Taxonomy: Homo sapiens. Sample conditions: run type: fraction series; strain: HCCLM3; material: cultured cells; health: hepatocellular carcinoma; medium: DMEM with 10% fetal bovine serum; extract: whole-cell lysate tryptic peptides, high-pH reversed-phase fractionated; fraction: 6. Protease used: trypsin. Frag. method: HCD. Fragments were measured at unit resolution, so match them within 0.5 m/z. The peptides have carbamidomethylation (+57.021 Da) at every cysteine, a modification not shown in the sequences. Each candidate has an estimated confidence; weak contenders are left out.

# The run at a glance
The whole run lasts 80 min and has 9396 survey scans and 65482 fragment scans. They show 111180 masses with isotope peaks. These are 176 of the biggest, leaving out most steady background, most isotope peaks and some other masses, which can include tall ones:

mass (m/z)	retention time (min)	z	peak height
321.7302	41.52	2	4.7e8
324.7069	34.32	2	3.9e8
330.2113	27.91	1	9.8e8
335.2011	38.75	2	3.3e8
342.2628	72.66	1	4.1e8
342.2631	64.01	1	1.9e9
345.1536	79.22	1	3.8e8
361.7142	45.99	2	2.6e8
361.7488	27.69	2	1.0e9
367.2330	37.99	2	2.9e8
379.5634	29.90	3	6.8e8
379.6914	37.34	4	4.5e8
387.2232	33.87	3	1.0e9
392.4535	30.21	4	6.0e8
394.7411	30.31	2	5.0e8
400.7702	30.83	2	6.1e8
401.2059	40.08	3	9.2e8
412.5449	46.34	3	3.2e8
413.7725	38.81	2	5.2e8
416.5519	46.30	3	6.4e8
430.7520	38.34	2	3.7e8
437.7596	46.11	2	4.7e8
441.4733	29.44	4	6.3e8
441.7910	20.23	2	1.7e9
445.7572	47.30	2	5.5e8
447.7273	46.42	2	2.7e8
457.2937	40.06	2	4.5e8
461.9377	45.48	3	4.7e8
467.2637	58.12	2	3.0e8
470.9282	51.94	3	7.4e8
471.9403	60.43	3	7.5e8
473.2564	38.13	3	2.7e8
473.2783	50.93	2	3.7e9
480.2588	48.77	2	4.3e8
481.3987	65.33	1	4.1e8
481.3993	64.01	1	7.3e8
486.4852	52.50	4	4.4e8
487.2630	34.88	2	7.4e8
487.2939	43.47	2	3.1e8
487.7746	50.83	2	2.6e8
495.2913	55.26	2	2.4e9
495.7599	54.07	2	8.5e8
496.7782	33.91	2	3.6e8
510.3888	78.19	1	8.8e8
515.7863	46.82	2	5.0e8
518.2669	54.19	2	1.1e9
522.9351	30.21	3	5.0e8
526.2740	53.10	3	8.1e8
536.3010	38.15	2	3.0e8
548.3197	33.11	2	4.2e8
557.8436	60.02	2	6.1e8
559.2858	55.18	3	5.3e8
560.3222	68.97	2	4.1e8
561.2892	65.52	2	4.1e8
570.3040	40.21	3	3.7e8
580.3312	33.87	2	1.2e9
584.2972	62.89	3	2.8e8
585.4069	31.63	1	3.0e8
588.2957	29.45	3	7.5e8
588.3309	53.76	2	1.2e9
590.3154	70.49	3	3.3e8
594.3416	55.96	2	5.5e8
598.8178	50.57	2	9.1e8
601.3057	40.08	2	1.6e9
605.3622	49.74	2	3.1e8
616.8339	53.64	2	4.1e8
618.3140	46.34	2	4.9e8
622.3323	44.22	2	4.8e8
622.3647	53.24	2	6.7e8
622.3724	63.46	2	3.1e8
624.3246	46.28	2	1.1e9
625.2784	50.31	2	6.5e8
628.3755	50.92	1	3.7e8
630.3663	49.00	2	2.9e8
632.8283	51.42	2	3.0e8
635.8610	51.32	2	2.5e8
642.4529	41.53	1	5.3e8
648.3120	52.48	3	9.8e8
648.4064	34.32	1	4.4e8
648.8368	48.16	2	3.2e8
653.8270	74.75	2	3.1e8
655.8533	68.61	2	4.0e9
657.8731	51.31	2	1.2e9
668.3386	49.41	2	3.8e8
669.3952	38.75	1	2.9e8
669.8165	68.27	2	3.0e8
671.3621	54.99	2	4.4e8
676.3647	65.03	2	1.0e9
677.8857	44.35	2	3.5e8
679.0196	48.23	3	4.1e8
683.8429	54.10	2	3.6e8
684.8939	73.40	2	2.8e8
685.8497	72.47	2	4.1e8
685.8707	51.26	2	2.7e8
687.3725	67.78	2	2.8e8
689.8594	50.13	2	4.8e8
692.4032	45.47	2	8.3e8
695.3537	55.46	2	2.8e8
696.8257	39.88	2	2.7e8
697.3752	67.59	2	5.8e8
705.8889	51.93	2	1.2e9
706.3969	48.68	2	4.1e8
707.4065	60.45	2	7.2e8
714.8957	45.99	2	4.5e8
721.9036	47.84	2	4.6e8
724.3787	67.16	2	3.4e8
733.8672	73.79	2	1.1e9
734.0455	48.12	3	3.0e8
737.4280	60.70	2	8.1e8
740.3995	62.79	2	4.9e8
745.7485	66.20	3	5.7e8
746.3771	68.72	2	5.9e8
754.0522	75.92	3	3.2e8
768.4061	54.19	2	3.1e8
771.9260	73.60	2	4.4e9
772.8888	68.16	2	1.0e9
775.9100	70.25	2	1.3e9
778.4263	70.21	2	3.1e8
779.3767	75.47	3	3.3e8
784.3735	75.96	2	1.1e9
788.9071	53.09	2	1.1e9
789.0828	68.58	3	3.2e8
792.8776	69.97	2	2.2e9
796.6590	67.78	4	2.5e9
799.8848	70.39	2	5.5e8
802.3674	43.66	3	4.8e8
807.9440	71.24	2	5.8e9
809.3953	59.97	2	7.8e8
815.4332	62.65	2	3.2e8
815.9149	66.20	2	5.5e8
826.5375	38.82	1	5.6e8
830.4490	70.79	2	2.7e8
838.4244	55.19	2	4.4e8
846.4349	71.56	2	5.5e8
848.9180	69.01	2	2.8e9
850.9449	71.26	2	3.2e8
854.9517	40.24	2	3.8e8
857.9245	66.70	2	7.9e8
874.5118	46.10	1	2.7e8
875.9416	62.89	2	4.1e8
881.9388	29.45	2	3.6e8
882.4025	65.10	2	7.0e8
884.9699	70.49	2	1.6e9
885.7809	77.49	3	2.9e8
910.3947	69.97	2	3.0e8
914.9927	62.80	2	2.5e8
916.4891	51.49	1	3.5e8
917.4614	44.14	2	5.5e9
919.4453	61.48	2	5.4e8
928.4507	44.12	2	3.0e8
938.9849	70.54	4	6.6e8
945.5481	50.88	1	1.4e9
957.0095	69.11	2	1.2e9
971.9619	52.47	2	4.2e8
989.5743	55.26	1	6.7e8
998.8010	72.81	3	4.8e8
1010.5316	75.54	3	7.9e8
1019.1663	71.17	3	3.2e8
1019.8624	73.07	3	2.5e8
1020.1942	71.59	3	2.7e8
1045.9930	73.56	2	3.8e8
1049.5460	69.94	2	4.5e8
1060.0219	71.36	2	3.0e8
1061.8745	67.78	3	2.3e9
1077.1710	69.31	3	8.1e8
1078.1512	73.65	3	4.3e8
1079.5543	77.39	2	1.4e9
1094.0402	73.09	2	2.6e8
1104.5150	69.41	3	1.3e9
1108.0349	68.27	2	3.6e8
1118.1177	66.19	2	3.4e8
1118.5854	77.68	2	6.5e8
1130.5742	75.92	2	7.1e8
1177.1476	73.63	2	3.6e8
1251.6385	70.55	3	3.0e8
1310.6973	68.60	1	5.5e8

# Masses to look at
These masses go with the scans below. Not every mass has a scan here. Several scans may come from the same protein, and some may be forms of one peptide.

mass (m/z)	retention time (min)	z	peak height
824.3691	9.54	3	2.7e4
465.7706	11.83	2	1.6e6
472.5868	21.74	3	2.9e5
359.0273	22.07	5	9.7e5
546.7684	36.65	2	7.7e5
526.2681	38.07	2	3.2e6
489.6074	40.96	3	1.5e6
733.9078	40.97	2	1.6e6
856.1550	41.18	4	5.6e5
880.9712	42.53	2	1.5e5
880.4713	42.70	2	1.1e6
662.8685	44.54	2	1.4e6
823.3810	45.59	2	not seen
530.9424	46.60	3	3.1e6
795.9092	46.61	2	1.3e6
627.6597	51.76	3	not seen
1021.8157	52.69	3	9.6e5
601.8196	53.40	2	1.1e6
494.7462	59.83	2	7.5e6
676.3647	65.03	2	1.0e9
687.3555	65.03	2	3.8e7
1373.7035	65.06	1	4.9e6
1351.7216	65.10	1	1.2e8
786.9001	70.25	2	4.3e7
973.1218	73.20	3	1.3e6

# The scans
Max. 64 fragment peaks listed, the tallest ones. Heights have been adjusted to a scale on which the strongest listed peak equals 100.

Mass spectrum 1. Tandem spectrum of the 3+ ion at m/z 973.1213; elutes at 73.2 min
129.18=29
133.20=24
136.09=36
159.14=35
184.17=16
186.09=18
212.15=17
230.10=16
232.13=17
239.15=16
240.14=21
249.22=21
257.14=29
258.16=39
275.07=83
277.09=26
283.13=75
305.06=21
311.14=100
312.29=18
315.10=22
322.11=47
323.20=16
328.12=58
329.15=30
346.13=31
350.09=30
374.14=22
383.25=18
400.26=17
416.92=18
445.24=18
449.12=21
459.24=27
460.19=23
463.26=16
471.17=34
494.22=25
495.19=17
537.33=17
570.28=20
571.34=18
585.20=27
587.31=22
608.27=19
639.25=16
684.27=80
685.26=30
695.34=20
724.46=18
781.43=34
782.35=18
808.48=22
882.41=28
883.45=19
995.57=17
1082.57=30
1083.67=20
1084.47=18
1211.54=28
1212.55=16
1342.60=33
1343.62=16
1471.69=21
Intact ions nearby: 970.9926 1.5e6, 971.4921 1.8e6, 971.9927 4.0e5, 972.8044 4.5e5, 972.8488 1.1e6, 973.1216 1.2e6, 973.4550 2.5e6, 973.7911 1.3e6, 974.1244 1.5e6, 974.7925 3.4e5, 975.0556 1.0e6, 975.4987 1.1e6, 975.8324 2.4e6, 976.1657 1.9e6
Candidate sequences: {"[-17.0265]-QGAACNVWYLNSVEMESLTGHQAIQK": "98%"}
From: Tensin-3 (TNS3, Q68CZ2)
Matched peaks:
mz,ion
136.09,imm Y
159.14,imm W
212.15,a3
230.10,y4 2+
240.14,b3
257.14,y2-H2O
258.16,y2-NH3
275.07,y2
283.13,a4
311.14,b4
459.24,y4
471.17,b5
570.28,y5-NH3
585.20,b6
587.31,y5
684.27,b7
685.26,b7 isotope
724.46,y6
781.43,y7
782.35,y7 isotope
882.41,y8
883.45,y8 isotope
995.57,y9
1082.57,y10
1083.67,y10 isotope
1211.54,y11
1212.55,y11 isotope
1342.60,y12
1343.62,y12 isotope
1471.69,y13

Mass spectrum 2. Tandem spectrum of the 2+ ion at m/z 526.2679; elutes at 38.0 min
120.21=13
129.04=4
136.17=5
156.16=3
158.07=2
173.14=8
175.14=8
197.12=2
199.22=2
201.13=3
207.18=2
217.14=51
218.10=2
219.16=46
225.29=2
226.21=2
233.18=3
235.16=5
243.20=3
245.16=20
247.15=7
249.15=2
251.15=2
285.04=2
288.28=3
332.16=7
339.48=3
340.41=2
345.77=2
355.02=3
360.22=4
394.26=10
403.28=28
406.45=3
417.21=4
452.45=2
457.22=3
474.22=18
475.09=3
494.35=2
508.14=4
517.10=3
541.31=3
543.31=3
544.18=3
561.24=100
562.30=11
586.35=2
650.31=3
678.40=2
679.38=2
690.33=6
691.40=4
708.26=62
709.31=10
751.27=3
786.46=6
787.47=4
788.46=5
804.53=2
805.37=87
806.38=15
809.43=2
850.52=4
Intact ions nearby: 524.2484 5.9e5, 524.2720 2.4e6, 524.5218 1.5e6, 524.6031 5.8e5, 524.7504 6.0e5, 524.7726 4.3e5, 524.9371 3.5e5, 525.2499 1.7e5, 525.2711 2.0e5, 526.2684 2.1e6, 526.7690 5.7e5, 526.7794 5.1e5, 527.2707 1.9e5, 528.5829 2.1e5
Candidate sequences: {"FVPFSGGGQR": "99%"}
From: Tether containing UBX domain for GLUT4 (ASPSCR1, Q9BZE9)
Matched peaks:
mz,ion
158.07,y1-NH3
175.14,y1
219.16,a2
247.15,b2
360.22,y3
394.26,y8-H2O 2+
403.28,y8 2+
417.21,y4
457.22,y5-NH3
474.22,y5
475.09,y5 isotope
543.31,y6-H2O
561.24,y6
562.30,y6 isotope
690.33,y7-H2O
691.40,y7-H2O isotope
708.26,y7
709.31,y7 isotope
805.37,y8
806.38,y8 isotope

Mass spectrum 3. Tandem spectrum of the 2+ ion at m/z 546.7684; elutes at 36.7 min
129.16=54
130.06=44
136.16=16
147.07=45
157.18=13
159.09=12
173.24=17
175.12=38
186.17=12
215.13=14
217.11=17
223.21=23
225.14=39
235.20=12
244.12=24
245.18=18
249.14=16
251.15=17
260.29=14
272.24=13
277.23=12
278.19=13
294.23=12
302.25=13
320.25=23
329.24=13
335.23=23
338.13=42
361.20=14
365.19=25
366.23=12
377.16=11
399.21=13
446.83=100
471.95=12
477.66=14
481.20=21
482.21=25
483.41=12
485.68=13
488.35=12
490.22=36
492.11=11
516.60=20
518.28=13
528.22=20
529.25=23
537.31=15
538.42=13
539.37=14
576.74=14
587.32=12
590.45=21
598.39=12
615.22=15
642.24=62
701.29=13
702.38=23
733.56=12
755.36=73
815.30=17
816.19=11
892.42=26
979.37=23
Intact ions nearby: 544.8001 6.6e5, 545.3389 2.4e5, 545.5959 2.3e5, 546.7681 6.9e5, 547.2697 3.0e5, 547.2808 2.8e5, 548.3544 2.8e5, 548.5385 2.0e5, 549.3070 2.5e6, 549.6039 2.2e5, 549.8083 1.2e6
Candidate sequences: {"ISHICFGMK": "99%"}
From: DNA-directed RNA polymerase III subunit RPC1 (POLR3A, O14802)
Matched peaks:
mz,ion
129.16,y1-H2O
147.07,y1
278.19,y2
335.23,y3
338.13,b3
446.83,y7 2+
482.21,y4
490.22,y8 2+
642.24,y5
755.36,y6
815.30,b7
816.19,b7 isotope
892.42,y7
979.37,y8

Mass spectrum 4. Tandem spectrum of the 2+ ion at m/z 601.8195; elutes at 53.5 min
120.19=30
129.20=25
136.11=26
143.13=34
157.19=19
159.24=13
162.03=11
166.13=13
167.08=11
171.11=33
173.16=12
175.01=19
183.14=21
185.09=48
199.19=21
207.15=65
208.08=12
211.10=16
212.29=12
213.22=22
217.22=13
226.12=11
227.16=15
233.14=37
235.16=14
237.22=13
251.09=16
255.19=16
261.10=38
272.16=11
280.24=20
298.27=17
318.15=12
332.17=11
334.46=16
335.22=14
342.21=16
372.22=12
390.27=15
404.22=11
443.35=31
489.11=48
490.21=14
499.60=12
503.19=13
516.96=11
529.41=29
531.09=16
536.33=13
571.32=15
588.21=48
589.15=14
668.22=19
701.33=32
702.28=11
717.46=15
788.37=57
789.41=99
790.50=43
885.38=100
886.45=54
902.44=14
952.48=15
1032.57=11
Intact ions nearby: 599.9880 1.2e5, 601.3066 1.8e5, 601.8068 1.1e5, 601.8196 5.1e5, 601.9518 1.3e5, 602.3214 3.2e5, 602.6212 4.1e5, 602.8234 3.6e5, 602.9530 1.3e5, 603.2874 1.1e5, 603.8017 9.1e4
Candidate sequences: {"AVFPSIVGCPR": "99%"}
From: POTE ankyrin domain family member J (POTEJ, P0CG39)
Matched peaks:
mz,ion
143.13,a2
171.11,b2
175.01,y1
272.16,y2
318.15,b3
443.35,y8 2+
489.11,y4
490.21,y4 isotope
516.96,y9 2+
588.21,y5
589.15,y5 isotope
701.33,y6
702.28,y6 isotope
788.37,y7
885.38,y8
886.45,y8 isotope
1032.57,y9

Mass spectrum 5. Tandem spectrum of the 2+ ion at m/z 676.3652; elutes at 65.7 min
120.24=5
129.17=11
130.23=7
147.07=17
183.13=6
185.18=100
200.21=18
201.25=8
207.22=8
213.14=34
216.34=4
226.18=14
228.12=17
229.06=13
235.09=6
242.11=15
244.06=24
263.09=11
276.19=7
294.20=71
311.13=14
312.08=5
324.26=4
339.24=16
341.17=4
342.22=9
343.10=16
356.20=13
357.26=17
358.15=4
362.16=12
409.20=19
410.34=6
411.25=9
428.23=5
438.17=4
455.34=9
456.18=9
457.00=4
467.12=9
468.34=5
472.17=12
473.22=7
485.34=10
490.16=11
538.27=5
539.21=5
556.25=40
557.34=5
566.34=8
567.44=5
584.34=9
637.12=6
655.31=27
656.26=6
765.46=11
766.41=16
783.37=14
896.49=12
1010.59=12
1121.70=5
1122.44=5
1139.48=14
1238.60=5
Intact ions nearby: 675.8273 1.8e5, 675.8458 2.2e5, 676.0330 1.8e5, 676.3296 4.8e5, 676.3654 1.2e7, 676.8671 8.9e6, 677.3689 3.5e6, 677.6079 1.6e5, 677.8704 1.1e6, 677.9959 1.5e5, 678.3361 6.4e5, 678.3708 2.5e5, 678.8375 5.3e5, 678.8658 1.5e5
Candidate sequences: {"IVENIQVFDFK": "99%"}
From: Aldo-keto reductase family 1 member B10 (AKR1B10, O60218) (or a close relative)
Matched peaks:
mz,ion
129.17,y1-H2O
147.07,y1
185.18,a2
213.14,b2
276.19,y2-H2O
294.20,y2
324.26,b3-H2O
342.22,b3
409.20,y3
410.34,y3 isotope
428.23,a4
438.17,b4-H2O
456.18,b4
538.27,y4-H2O
556.25,y4
557.34,y4 isotope
655.31,y5
656.26,y5 isotope
765.46,y6-H2O
766.41,y6-NH3
783.37,y6
896.49,y7
1010.59,y8
1122.44,y9-NH3
1139.48,y9
1238.60,y10

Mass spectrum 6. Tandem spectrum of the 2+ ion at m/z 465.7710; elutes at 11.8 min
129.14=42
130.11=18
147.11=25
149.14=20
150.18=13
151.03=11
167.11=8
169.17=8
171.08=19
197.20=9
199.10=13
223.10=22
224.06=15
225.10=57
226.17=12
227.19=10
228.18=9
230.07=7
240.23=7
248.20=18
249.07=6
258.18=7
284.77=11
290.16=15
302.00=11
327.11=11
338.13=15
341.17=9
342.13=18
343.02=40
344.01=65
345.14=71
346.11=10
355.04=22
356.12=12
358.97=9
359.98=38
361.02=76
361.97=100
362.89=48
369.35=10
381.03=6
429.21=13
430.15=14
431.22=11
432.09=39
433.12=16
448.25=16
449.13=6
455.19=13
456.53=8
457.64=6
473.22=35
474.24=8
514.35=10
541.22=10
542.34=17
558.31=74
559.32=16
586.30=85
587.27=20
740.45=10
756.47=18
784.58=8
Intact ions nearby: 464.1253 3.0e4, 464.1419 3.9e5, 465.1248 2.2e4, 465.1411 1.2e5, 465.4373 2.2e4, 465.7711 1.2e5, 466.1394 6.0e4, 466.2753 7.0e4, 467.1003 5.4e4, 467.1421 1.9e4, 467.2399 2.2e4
Candidate sequences: {"KESIQAVR": "80%"}
From: Pre-mRNA-splicing factor ATP-dependent RNA helicase DHX16 (DHX16, O60231), if the peptide is right
Matched peaks:
mz,ion
230.07,a2
240.23,b2-H2O
258.18,b2
327.11,b3-H2O
345.14,y3 or b3
473.22,y4
474.24,y4 isotope
586.30,y5
587.27,y5 isotope
756.47,b7

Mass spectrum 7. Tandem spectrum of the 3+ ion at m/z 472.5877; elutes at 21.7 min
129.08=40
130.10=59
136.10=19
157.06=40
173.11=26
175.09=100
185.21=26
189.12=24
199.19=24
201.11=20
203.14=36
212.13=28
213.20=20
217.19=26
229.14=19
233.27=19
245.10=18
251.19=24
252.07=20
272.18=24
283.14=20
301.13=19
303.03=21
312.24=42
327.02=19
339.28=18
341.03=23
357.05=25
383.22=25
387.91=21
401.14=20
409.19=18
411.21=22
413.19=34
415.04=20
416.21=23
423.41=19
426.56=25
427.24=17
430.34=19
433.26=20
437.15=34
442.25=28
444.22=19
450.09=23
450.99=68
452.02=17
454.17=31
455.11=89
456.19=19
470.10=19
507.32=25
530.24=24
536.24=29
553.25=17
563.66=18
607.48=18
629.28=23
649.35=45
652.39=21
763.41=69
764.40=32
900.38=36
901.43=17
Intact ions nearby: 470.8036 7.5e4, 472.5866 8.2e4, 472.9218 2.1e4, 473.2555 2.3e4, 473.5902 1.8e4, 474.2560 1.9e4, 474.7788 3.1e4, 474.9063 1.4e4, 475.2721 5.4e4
Candidate sequences: {"TTSILHNLSHHR": "99%"}
From: Junction plakoglobin (JUP, P14923)
Matched peaks:
mz,ion
157.06,y1-H2O
175.09,y1
203.14,b2
312.24,y2
450.99,y7 2+
507.32,y8 2+
536.24,y4
553.25,b10 2+
607.48,y10 2+
649.35,y5
763.41,y6
764.40,y6 isotope
900.38,y7
901.43,y7 isotope

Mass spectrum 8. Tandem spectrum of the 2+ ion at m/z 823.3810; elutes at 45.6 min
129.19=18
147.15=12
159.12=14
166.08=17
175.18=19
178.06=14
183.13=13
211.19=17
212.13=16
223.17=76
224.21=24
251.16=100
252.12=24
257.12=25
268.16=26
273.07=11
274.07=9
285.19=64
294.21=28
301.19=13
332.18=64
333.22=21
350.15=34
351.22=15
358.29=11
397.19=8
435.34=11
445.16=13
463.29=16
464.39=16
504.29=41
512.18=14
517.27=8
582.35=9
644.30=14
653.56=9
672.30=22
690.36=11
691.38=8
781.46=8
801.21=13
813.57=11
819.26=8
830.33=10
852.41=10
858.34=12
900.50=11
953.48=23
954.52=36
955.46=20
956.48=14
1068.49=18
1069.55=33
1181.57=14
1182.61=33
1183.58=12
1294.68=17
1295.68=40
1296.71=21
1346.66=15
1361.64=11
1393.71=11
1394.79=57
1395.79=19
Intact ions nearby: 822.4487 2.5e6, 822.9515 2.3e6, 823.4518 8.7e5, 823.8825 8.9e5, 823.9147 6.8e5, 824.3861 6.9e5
Candidate sequences: {"FHCESSAHWPIFK": "99%"}
From: Eukaryotic translation initiation factor 3 subunit B (EIF3B, P55884)
Matched peaks:
mz,ion
129.19,y1-H2O
147.15,y1
159.12,imm W
257.12,a2
285.19,b2
294.21,y2
445.16,b3
504.29,y4
672.30,y5-H2O or y11-H2O 2+
690.36,y5
801.21,b7-H2O
819.26,b7
1361.64,y11

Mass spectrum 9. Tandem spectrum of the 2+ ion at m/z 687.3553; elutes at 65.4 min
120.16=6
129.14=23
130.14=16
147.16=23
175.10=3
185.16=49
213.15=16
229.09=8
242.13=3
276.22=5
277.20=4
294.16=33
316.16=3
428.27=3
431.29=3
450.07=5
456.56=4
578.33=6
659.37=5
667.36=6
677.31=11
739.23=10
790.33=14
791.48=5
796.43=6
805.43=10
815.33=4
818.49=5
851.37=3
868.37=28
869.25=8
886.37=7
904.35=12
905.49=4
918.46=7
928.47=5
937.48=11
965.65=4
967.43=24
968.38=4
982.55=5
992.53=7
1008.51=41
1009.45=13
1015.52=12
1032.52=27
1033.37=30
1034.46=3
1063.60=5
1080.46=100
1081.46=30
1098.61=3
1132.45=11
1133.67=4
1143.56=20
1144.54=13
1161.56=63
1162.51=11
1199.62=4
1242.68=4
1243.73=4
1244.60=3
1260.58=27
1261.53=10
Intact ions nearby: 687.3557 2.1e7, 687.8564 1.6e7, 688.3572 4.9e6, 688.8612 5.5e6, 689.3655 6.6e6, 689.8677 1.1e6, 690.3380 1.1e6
Relative to scan 5, this peptide measures about 21.98 Da heavier. Shared peaks include scan 5's b2, y1 and y2. Shifted by that mass: scan 5's y3 to 431.29, y4 to 578.33, y5 to 677.31, y6 to 805.43, y7 to 918.46.
Candidate sequences: {"IVENIQVFDFK, carrying a sodium ion in place of a proton (+21.982 Da) at an undetermined site": "90%"}
From: Aldo-keto reductase family 1 member B10 (AKR1B10, O60218) (or a close relative)
Matched peaks:
mz,ion
120.16,imm F
129.14,y1-H2O
147.16,y1
185.16,a2
213.15,b2
276.22,y2-H2O
294.16,y2
428.27,a4
431.29,y3
578.33,y4
659.37,y5-H2O
677.31,y5
796.43,b7
805.43,y6
918.46,y7
1015.52,y8-NH3
1032.52,y8
1063.60,b9-NH3
1080.46,b9
1081.46,b9 isotope
1143.56,y9-H2O
1161.56,y9
1162.51,y9 isotope
1199.62,a10
1242.68,y10-H2O
1260.58,y10
1261.53,y10 isotope

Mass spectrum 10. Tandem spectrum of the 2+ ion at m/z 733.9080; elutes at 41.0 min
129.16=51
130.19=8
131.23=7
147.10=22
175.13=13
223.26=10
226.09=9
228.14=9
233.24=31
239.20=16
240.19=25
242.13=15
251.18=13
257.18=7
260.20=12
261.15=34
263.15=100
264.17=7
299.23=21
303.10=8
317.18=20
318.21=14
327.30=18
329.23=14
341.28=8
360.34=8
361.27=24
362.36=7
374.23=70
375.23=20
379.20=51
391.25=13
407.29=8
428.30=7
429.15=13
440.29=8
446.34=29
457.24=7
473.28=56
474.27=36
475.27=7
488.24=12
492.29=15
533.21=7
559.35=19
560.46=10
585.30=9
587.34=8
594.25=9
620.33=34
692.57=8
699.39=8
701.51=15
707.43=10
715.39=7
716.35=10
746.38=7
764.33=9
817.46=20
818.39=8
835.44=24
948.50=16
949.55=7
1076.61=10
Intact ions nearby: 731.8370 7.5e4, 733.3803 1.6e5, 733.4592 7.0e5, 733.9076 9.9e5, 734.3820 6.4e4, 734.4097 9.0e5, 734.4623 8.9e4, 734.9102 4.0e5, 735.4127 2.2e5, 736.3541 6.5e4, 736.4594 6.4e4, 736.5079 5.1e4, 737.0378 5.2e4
Candidate sequences: {"LQHLQGSALQKPF": "99%"}
From: Coiled-coil domain-containing protein 22 (CCDC22, O60826)
Matched peaks:
mz,ion
242.13,b2
263.15,y2
361.27,b3-H2O
362.36,b3-H2O isotope
379.20,b3
391.25,y3
488.24,y9 2+
492.29,b4
620.33,b5
746.38,b7-H2O
764.33,b7
817.46,b8-H2O
835.44,b8
948.50,b9
949.55,b9 isotope
1076.61,b10

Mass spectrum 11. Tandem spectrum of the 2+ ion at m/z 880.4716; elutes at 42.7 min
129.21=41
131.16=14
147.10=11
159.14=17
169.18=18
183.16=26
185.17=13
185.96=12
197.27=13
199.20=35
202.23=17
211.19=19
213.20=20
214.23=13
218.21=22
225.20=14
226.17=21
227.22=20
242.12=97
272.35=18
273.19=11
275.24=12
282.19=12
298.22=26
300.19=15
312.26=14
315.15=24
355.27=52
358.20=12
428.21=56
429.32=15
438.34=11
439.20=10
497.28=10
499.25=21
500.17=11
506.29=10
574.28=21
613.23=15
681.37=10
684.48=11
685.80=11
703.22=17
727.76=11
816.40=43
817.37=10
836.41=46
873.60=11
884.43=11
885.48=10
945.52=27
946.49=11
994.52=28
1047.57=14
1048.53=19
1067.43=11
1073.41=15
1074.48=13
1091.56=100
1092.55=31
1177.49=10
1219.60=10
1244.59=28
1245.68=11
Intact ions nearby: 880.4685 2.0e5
Candidate sequences: {"IQLWKPPYTDENKK": "99%"}
From: NEDD8 ultimate buster 1 (NUB1, Q9Y5A7)
Matched peaks:
mz,ion
129.21,y1-H2O
147.10,y1
159.14,imm W
225.20,b2-NH3
242.12,b2
275.24,y2
355.27,b3
994.52,y8
1091.56,y9
1092.55,y9 isotope
1219.60,y10

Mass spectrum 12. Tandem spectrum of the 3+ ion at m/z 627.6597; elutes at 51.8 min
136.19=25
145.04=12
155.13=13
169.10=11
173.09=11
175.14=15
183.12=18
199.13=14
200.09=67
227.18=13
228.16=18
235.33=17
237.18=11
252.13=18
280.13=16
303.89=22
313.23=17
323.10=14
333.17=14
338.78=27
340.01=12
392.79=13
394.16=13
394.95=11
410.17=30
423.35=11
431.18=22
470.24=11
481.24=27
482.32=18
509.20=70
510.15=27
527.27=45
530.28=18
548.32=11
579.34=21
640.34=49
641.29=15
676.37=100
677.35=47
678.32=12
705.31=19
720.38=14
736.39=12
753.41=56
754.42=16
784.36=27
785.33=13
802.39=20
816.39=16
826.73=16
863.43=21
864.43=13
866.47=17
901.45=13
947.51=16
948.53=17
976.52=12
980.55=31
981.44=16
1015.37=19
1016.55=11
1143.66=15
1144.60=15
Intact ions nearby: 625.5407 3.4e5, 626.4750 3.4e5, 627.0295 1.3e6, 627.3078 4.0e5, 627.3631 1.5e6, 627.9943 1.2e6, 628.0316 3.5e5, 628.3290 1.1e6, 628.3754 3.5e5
Candidate sequences: {"GGHAAYSSAVNILLGHGTR": "99%"}
From: NPC intracellular cholesterol transporter 1 (NPC1, O15118)
Matched peaks:
mz,ion
136.19,imm Y
175.14,y1
252.13,b3
323.10,b4
333.17,y3
392.79,b9-H2O 2+
394.16,b5
470.24,y4
509.20,y5-H2O
510.15,y5-H2O isotope
527.27,y5
640.34,y6
641.29,y6 isotope
736.39,y7-NH3
753.41,y7
754.42,y7 isotope
784.36,b9-H2O
785.33,b9-H2O isotope
802.39,b9
866.47,y8
901.45,b10
980.55,y9
981.44,y9 isotope
1015.37,b11
1016.55,b11 isotope

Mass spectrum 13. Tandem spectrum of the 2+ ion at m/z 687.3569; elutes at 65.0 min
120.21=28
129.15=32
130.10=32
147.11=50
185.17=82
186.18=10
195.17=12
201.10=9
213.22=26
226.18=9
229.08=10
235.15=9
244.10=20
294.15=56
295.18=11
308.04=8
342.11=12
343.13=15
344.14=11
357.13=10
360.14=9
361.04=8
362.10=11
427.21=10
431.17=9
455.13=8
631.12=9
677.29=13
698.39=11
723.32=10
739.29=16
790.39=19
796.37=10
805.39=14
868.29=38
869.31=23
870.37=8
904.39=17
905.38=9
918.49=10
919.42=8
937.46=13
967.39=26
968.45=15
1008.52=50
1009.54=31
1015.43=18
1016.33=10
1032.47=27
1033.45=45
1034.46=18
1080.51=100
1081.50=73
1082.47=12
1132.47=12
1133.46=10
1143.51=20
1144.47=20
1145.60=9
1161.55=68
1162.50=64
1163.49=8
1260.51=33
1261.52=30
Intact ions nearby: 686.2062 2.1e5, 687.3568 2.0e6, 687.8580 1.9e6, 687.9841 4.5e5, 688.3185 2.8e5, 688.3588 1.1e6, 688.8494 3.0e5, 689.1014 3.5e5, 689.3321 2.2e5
Same precursor as scan 9 and at about the same time. Recurring here: that scan's y2, y3, y5, y6, y7, y8, y9 and y10.
Candidate sequences: {"IVENIQVFDFK with a sodium ion in place of a proton (+21.982 Da) (unlocalised)": "90%"}
From: Aldo-keto reductase family 1 member B10 (AKR1B10, O60218) (or a close relative)
Matched peaks:
mz,ion
129.15,y1-H2O
147.11,y1
185.17,a2
195.17,b2-H2O
213.22,b2
294.15,y2
342.11,b3
431.17,y3
677.29,y5
796.37,b7
805.39,y6
918.49,y7
1015.43,y8-NH3
1016.33,y8-NH3 isotope
1032.47,y8
1080.51,b9
1081.50,b9 isotope
1143.51,y9-H2O
1144.47,y9-NH3
1145.60,y9-NH3 isotope
1161.55,y9
1260.51,y10
1261.52,y10 isotope

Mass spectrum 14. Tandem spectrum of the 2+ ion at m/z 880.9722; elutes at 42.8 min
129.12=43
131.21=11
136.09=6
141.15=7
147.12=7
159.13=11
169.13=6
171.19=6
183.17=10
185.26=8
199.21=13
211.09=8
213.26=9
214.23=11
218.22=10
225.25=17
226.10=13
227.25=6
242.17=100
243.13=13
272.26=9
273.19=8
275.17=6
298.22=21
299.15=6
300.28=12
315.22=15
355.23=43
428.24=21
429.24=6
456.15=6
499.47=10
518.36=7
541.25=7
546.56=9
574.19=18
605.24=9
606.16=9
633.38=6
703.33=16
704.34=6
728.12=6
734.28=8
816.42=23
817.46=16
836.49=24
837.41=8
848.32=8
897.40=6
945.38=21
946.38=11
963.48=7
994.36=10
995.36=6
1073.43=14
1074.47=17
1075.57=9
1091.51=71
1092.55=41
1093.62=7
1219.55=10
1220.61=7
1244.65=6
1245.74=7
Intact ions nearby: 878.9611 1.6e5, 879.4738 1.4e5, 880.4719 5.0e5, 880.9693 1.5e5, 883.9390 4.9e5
Candidate sequences: {"IQLWKPPYTDENKK via the M+1 peak": "99%"}
From: NEDD8 ultimate buster 1 (NUB1, Q9Y5A7)
Matched peaks:
mz,ion
129.12,y1-H2O
136.09,imm Y
147.12,y1
159.13,imm W
214.23,a2
225.25,b2-NH3
242.17,b2
275.17,y2
355.23,b3
518.36,y4
541.25,b4
546.56,y9 2+
633.38,y5
703.33,y11 2+
734.28,y6
897.40,y7
994.36,y8
995.36,y8 isotope
1073.43,y9-H2O
1074.47,y9-NH3
1075.57,y9-NH3 isotope
1091.51,y9
1092.55,y9 isotope
1219.55,y10
1220.61,y10 isotope

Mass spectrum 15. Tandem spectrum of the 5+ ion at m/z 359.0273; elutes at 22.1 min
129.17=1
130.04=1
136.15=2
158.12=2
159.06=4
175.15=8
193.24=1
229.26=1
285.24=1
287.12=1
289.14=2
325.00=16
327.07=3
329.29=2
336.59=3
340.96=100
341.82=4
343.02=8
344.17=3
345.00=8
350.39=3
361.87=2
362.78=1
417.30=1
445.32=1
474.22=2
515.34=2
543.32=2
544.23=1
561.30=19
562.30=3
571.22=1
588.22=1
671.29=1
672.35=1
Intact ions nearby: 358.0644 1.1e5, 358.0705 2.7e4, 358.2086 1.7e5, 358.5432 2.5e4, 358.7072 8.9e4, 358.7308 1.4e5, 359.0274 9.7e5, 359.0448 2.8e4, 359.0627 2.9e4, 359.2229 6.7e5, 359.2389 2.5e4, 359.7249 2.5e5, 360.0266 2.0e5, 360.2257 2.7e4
Candidate sequences: unidentified

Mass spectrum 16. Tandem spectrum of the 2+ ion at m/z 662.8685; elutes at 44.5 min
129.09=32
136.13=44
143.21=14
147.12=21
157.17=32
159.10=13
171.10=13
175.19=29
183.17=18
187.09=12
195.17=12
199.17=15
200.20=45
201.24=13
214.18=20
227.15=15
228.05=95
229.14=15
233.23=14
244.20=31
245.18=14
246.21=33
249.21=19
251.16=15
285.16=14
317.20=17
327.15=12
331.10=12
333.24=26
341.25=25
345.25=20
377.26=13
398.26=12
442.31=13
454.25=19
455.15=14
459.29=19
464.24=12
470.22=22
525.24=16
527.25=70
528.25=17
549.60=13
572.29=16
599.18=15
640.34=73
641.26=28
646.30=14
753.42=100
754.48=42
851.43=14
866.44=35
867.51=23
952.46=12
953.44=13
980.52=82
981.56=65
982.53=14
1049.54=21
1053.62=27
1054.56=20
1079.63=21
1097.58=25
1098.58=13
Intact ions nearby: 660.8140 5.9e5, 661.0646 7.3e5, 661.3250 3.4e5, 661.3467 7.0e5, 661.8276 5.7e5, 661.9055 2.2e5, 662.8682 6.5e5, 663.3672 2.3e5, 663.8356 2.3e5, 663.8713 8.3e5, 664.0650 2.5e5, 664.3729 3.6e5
Relative to scan 12, this peptide measures about 556.23 Da lighter. Recurring here: that scan's y3, y4, y5, y6, y7, y8 and y9. Shifted by that mass: scan 12's b9 to 246.21 (b3 here), b10 to 345.25 (b4 here), b11 to 459.29 (b5 here).
Candidate sequences: {"SSAVNILLGHGTR": "99%"}
From: NPC intracellular cholesterol transporter 1 (NPC1, O15118)
Matched peaks:
mz,ion
147.12,a2
157.17,y1-H2O or b2-H2O
175.19,y1 or b2
228.05,b3-H2O
246.21,b3
317.20,a4
327.15,b4-H2O
333.24,y3
345.25,b4
377.26,y7 2+
459.29,b5
470.22,y4
527.25,y5
528.25,y5 isotope
572.29,b6
640.34,y6
641.26,y6 isotope
753.42,y7
754.48,y7 isotope
866.44,y8
867.51,y8 isotope
980.52,y9
981.56,y9 isotope
1049.54,b11
1079.63,y10

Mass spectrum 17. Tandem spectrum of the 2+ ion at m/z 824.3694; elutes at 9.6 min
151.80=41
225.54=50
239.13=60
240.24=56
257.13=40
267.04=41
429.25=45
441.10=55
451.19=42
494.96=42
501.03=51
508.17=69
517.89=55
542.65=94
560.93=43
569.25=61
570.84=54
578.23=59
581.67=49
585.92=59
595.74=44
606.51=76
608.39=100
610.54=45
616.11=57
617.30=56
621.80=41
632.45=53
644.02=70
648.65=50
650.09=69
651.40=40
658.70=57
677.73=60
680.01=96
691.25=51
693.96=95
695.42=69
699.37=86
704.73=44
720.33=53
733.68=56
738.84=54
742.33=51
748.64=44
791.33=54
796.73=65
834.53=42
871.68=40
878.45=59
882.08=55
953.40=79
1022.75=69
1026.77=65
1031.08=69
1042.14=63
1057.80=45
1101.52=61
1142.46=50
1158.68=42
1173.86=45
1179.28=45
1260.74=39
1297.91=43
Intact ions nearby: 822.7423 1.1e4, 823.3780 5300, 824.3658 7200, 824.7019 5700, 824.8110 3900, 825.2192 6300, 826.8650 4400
Candidate sequences: not identified

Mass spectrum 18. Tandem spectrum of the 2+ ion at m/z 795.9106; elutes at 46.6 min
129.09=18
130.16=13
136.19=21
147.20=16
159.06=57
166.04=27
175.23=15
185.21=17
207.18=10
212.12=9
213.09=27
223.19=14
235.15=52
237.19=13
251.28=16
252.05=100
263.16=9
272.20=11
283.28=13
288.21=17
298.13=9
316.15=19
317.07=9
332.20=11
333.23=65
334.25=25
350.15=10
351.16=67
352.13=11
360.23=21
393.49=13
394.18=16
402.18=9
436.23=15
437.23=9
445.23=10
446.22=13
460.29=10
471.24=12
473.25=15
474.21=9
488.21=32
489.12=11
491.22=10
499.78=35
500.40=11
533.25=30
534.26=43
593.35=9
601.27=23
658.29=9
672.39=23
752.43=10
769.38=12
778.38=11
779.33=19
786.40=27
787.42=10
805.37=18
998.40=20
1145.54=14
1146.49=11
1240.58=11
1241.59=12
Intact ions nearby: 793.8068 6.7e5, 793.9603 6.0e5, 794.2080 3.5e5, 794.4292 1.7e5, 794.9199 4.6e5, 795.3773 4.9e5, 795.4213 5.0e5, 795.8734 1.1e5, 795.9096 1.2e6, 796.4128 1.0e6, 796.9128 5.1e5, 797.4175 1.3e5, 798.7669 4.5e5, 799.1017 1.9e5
Candidate sequences: {"NHVHIANPDFIWK": "99%"}
From: Protein mono-ADP-ribosyltransferase PARP4 (PARP4, Q9UKK3)
Matched peaks:
mz,ion
129.09,y1-H2O
147.20,y1
159.06,imm W
235.15,b2-NH3
252.05,b2
316.15,y2-NH3
333.23,y2
351.16,b3
352.13,b3 isotope
446.22,y3
460.29,y7 2+ or a4
471.24,b4-NH3
488.21,b4
489.12,b4 isotope
499.78,b9 2+
593.35,y4
601.27,b5
672.39,b6
769.38,b7-NH3
786.40,b7
787.42,b7 isotope
805.37,y6
998.40,b9
1145.54,b10
1146.49,b10 isotope
1240.58,y10
1241.59,b11-NH3

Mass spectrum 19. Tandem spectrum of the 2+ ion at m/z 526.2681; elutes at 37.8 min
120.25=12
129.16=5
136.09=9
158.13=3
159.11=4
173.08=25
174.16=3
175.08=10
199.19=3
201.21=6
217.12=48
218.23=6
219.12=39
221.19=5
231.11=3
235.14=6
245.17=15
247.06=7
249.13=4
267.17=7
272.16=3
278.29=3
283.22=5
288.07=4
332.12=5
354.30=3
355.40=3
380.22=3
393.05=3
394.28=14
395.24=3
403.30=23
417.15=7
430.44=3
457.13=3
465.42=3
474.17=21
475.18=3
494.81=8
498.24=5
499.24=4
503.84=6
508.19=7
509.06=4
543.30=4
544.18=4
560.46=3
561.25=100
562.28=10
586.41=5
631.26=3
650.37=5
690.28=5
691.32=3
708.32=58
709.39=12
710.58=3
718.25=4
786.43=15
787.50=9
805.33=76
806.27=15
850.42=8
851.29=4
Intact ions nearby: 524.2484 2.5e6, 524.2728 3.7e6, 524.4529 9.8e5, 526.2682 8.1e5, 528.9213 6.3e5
The same precursor as scan 2 and at about the same time. Shared peaks include scan 2's b2, y1, y4, y5, y6, y7, y8 and y8 2+.
Candidate sequences: {"FVPFSGGGQR": "99%"}
From: Tether containing UBX domain for GLUT4 (ASPSCR1, Q9BZE9)
Matched peaks:
mz,ion
158.13,y1-NH3
175.08,y1
219.12,a2
247.06,b2
394.28,y8-H2O 2+
403.30,y8 2+
417.15,y4
457.13,y5-NH3
474.17,y5
475.18,y5 isotope
543.30,y6-H2O
561.25,y6
562.28,y6 isotope
690.28,y7-H2O
708.32,y7
709.39,y7 isotope
805.33,y8
806.27,y8 isotope

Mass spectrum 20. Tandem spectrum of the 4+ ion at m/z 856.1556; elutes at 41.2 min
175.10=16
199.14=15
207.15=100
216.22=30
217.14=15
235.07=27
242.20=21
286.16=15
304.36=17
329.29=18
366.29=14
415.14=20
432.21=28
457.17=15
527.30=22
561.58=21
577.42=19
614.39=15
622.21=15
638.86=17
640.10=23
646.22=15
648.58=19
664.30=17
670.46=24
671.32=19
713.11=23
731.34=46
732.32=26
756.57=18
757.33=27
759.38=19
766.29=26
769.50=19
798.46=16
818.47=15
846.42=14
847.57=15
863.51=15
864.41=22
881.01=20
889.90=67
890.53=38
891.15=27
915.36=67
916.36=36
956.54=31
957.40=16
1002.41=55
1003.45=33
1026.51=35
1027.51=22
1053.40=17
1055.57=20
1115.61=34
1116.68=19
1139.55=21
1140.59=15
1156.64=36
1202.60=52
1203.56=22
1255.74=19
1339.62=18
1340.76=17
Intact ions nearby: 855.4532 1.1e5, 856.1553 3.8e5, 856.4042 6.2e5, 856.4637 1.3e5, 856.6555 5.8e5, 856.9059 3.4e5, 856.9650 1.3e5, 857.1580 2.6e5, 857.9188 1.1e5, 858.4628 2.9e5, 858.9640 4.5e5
Candidate sequences: {"SFSSGLHHSLSSSESLPGSPTHSLSPSPTTPCR": "99%"}
From: Microtubule-associated serine/threonine-protein kinase 3 (MAST3, O60307)
Matched peaks:
mz,ion
175.10,y1
207.15,a2
235.07,b2
366.29,y6 2+
415.14,y3-NH3
432.21,y3
527.30,b10 2+
561.58,y16 3+
614.39,b12 2+
670.46,y12 2+
731.34,y6
732.32,y6 isotope
766.29,b15 2+
769.50,y14 2+
818.47,y7
881.01,y17-H2O 2+
889.90,y17 2+
915.36,y8
916.36,y8 isotope
1002.41,y9
1003.45,y9 isotope
1053.40,b10
1115.61,y10
1116.68,y10 isotope
1202.60,y11
1203.56,y11 isotope
1339.62,y12
1340.76,y12 isotope

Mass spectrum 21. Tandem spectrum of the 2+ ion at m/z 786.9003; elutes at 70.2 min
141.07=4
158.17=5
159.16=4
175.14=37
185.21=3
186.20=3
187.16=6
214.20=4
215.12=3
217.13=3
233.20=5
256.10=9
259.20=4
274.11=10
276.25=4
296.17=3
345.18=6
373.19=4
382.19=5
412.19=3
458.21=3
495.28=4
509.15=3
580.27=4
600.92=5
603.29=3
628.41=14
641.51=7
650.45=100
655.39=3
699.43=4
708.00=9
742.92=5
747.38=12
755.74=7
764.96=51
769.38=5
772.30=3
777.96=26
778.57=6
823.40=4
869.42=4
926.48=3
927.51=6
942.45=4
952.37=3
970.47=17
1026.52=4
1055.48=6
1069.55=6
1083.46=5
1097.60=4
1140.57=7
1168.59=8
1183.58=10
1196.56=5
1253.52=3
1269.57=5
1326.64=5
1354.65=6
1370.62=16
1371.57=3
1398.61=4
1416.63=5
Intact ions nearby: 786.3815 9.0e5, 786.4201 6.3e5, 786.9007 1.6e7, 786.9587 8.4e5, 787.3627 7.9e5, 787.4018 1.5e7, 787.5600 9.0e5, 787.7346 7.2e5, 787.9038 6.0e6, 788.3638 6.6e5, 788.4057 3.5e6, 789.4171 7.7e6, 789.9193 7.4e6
Candidate sequences: none found

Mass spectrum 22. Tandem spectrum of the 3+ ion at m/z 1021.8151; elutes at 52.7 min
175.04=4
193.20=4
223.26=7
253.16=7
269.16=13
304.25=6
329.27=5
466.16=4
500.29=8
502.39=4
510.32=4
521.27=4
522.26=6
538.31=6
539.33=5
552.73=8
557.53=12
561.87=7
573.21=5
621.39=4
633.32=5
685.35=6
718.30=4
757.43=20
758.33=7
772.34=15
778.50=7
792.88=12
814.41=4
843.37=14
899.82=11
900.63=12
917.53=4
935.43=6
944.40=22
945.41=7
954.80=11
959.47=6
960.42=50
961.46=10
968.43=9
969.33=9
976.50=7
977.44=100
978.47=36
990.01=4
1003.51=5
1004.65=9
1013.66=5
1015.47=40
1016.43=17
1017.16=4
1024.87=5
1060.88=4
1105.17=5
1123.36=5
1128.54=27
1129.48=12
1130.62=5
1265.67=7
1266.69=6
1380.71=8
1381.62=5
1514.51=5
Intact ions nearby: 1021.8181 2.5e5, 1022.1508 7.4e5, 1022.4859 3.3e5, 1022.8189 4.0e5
Candidate sequences: {"HMLRPAGGGGSTFEDAVDHLATASQGPGGGGR": "99%"}
From: TBC1 domain family member 25 (TBC1D25, Q3MII6)
Matched peaks:
mz,ion
175.04,y1
269.16,b2
500.29,y6
510.32,a4
521.27,b4-NH3
538.31,b4
552.73,b12-H2O 2+
633.32,y14 2+
685.35,y8
757.43,b15 2+
772.34,y9
792.88,b16 2+
843.37,y10
899.82,b18 2+
944.40,y11
945.41,y11 isotope
959.47,b19-H2O 2+
960.42,b19-NH3 2+
968.43,b19 2+
1003.51,b11-H2O
1015.47,y12
1016.43,y12 isotope
1024.87,b20 2+
1128.54,y13
1129.48,y13 isotope
1265.67,y14
1266.69,y14 isotope

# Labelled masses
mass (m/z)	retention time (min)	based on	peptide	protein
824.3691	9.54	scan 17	unknown	-
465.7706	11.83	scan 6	KESIQAVR (uncertain)	DHX16, if the peptide is right
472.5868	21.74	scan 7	TTSILHNLSHHR	JUP
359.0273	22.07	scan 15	unknown	-
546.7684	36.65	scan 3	ISHICFGMK	POLR3A
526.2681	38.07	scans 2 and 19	FVPFSGGGQR	ASPSCR1
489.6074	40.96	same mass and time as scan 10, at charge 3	LQHLQGSALQKPF	CCDC22
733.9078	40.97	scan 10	LQHLQGSALQKPF	CCDC22
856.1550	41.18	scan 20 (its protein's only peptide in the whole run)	SFSSGLHHSLSSSESLPGSPTHSLSPSPTTPCR	MAST3 (rests on one peptide)
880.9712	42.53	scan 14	IQLWKPPYTDENKK via the M+1 peak	NUB1
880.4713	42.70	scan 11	IQLWKPPYTDENKK	NUB1
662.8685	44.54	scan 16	SSAVNILLGHGTR	NPC1
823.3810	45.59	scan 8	FHCESSAHWPIFK	EIF3B
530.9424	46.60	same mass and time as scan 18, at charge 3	NHVHIANPDFIWK	PARP4
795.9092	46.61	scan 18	NHVHIANPDFIWK	PARP4
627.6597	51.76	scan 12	GGHAAYSSAVNILLGHGTR	NPC1
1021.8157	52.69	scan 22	HMLRPAGGGGSTFEDAVDHLATASQGPGGGGR	TBC1D25
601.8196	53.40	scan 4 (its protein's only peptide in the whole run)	AVFPSIVGCPR	POTEJ (rests on one peptide)
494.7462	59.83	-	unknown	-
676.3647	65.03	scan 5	IVENIQVFDFK	AKR1B10 (or a close relative)
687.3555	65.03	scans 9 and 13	IVENIQVFDFK and a sodium ion in place of a proton (+21.982 Da), position not fixed by the fragments	AKR1B10 (or a close relative)
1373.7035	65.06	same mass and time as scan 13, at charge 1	IVENIQVFDFK + a sodium ion in place of a proton (+21.982 Da) (site open)	AKR1B10 (or a close relative)
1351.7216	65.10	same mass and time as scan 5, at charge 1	IVENIQVFDFK	AKR1B10 (or a close relative)
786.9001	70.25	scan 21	unknown	-
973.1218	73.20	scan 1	[-17.0265]-QGAACNVWYLNSVEMESLTGHQAIQK	TNS3

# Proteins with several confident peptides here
- Scans 12 and 16: 2 peptides of NPC intracellular cholesterol transporter 1 (NPC1, O15118). These scans cover residues 1014-1032 of its 1278 residues.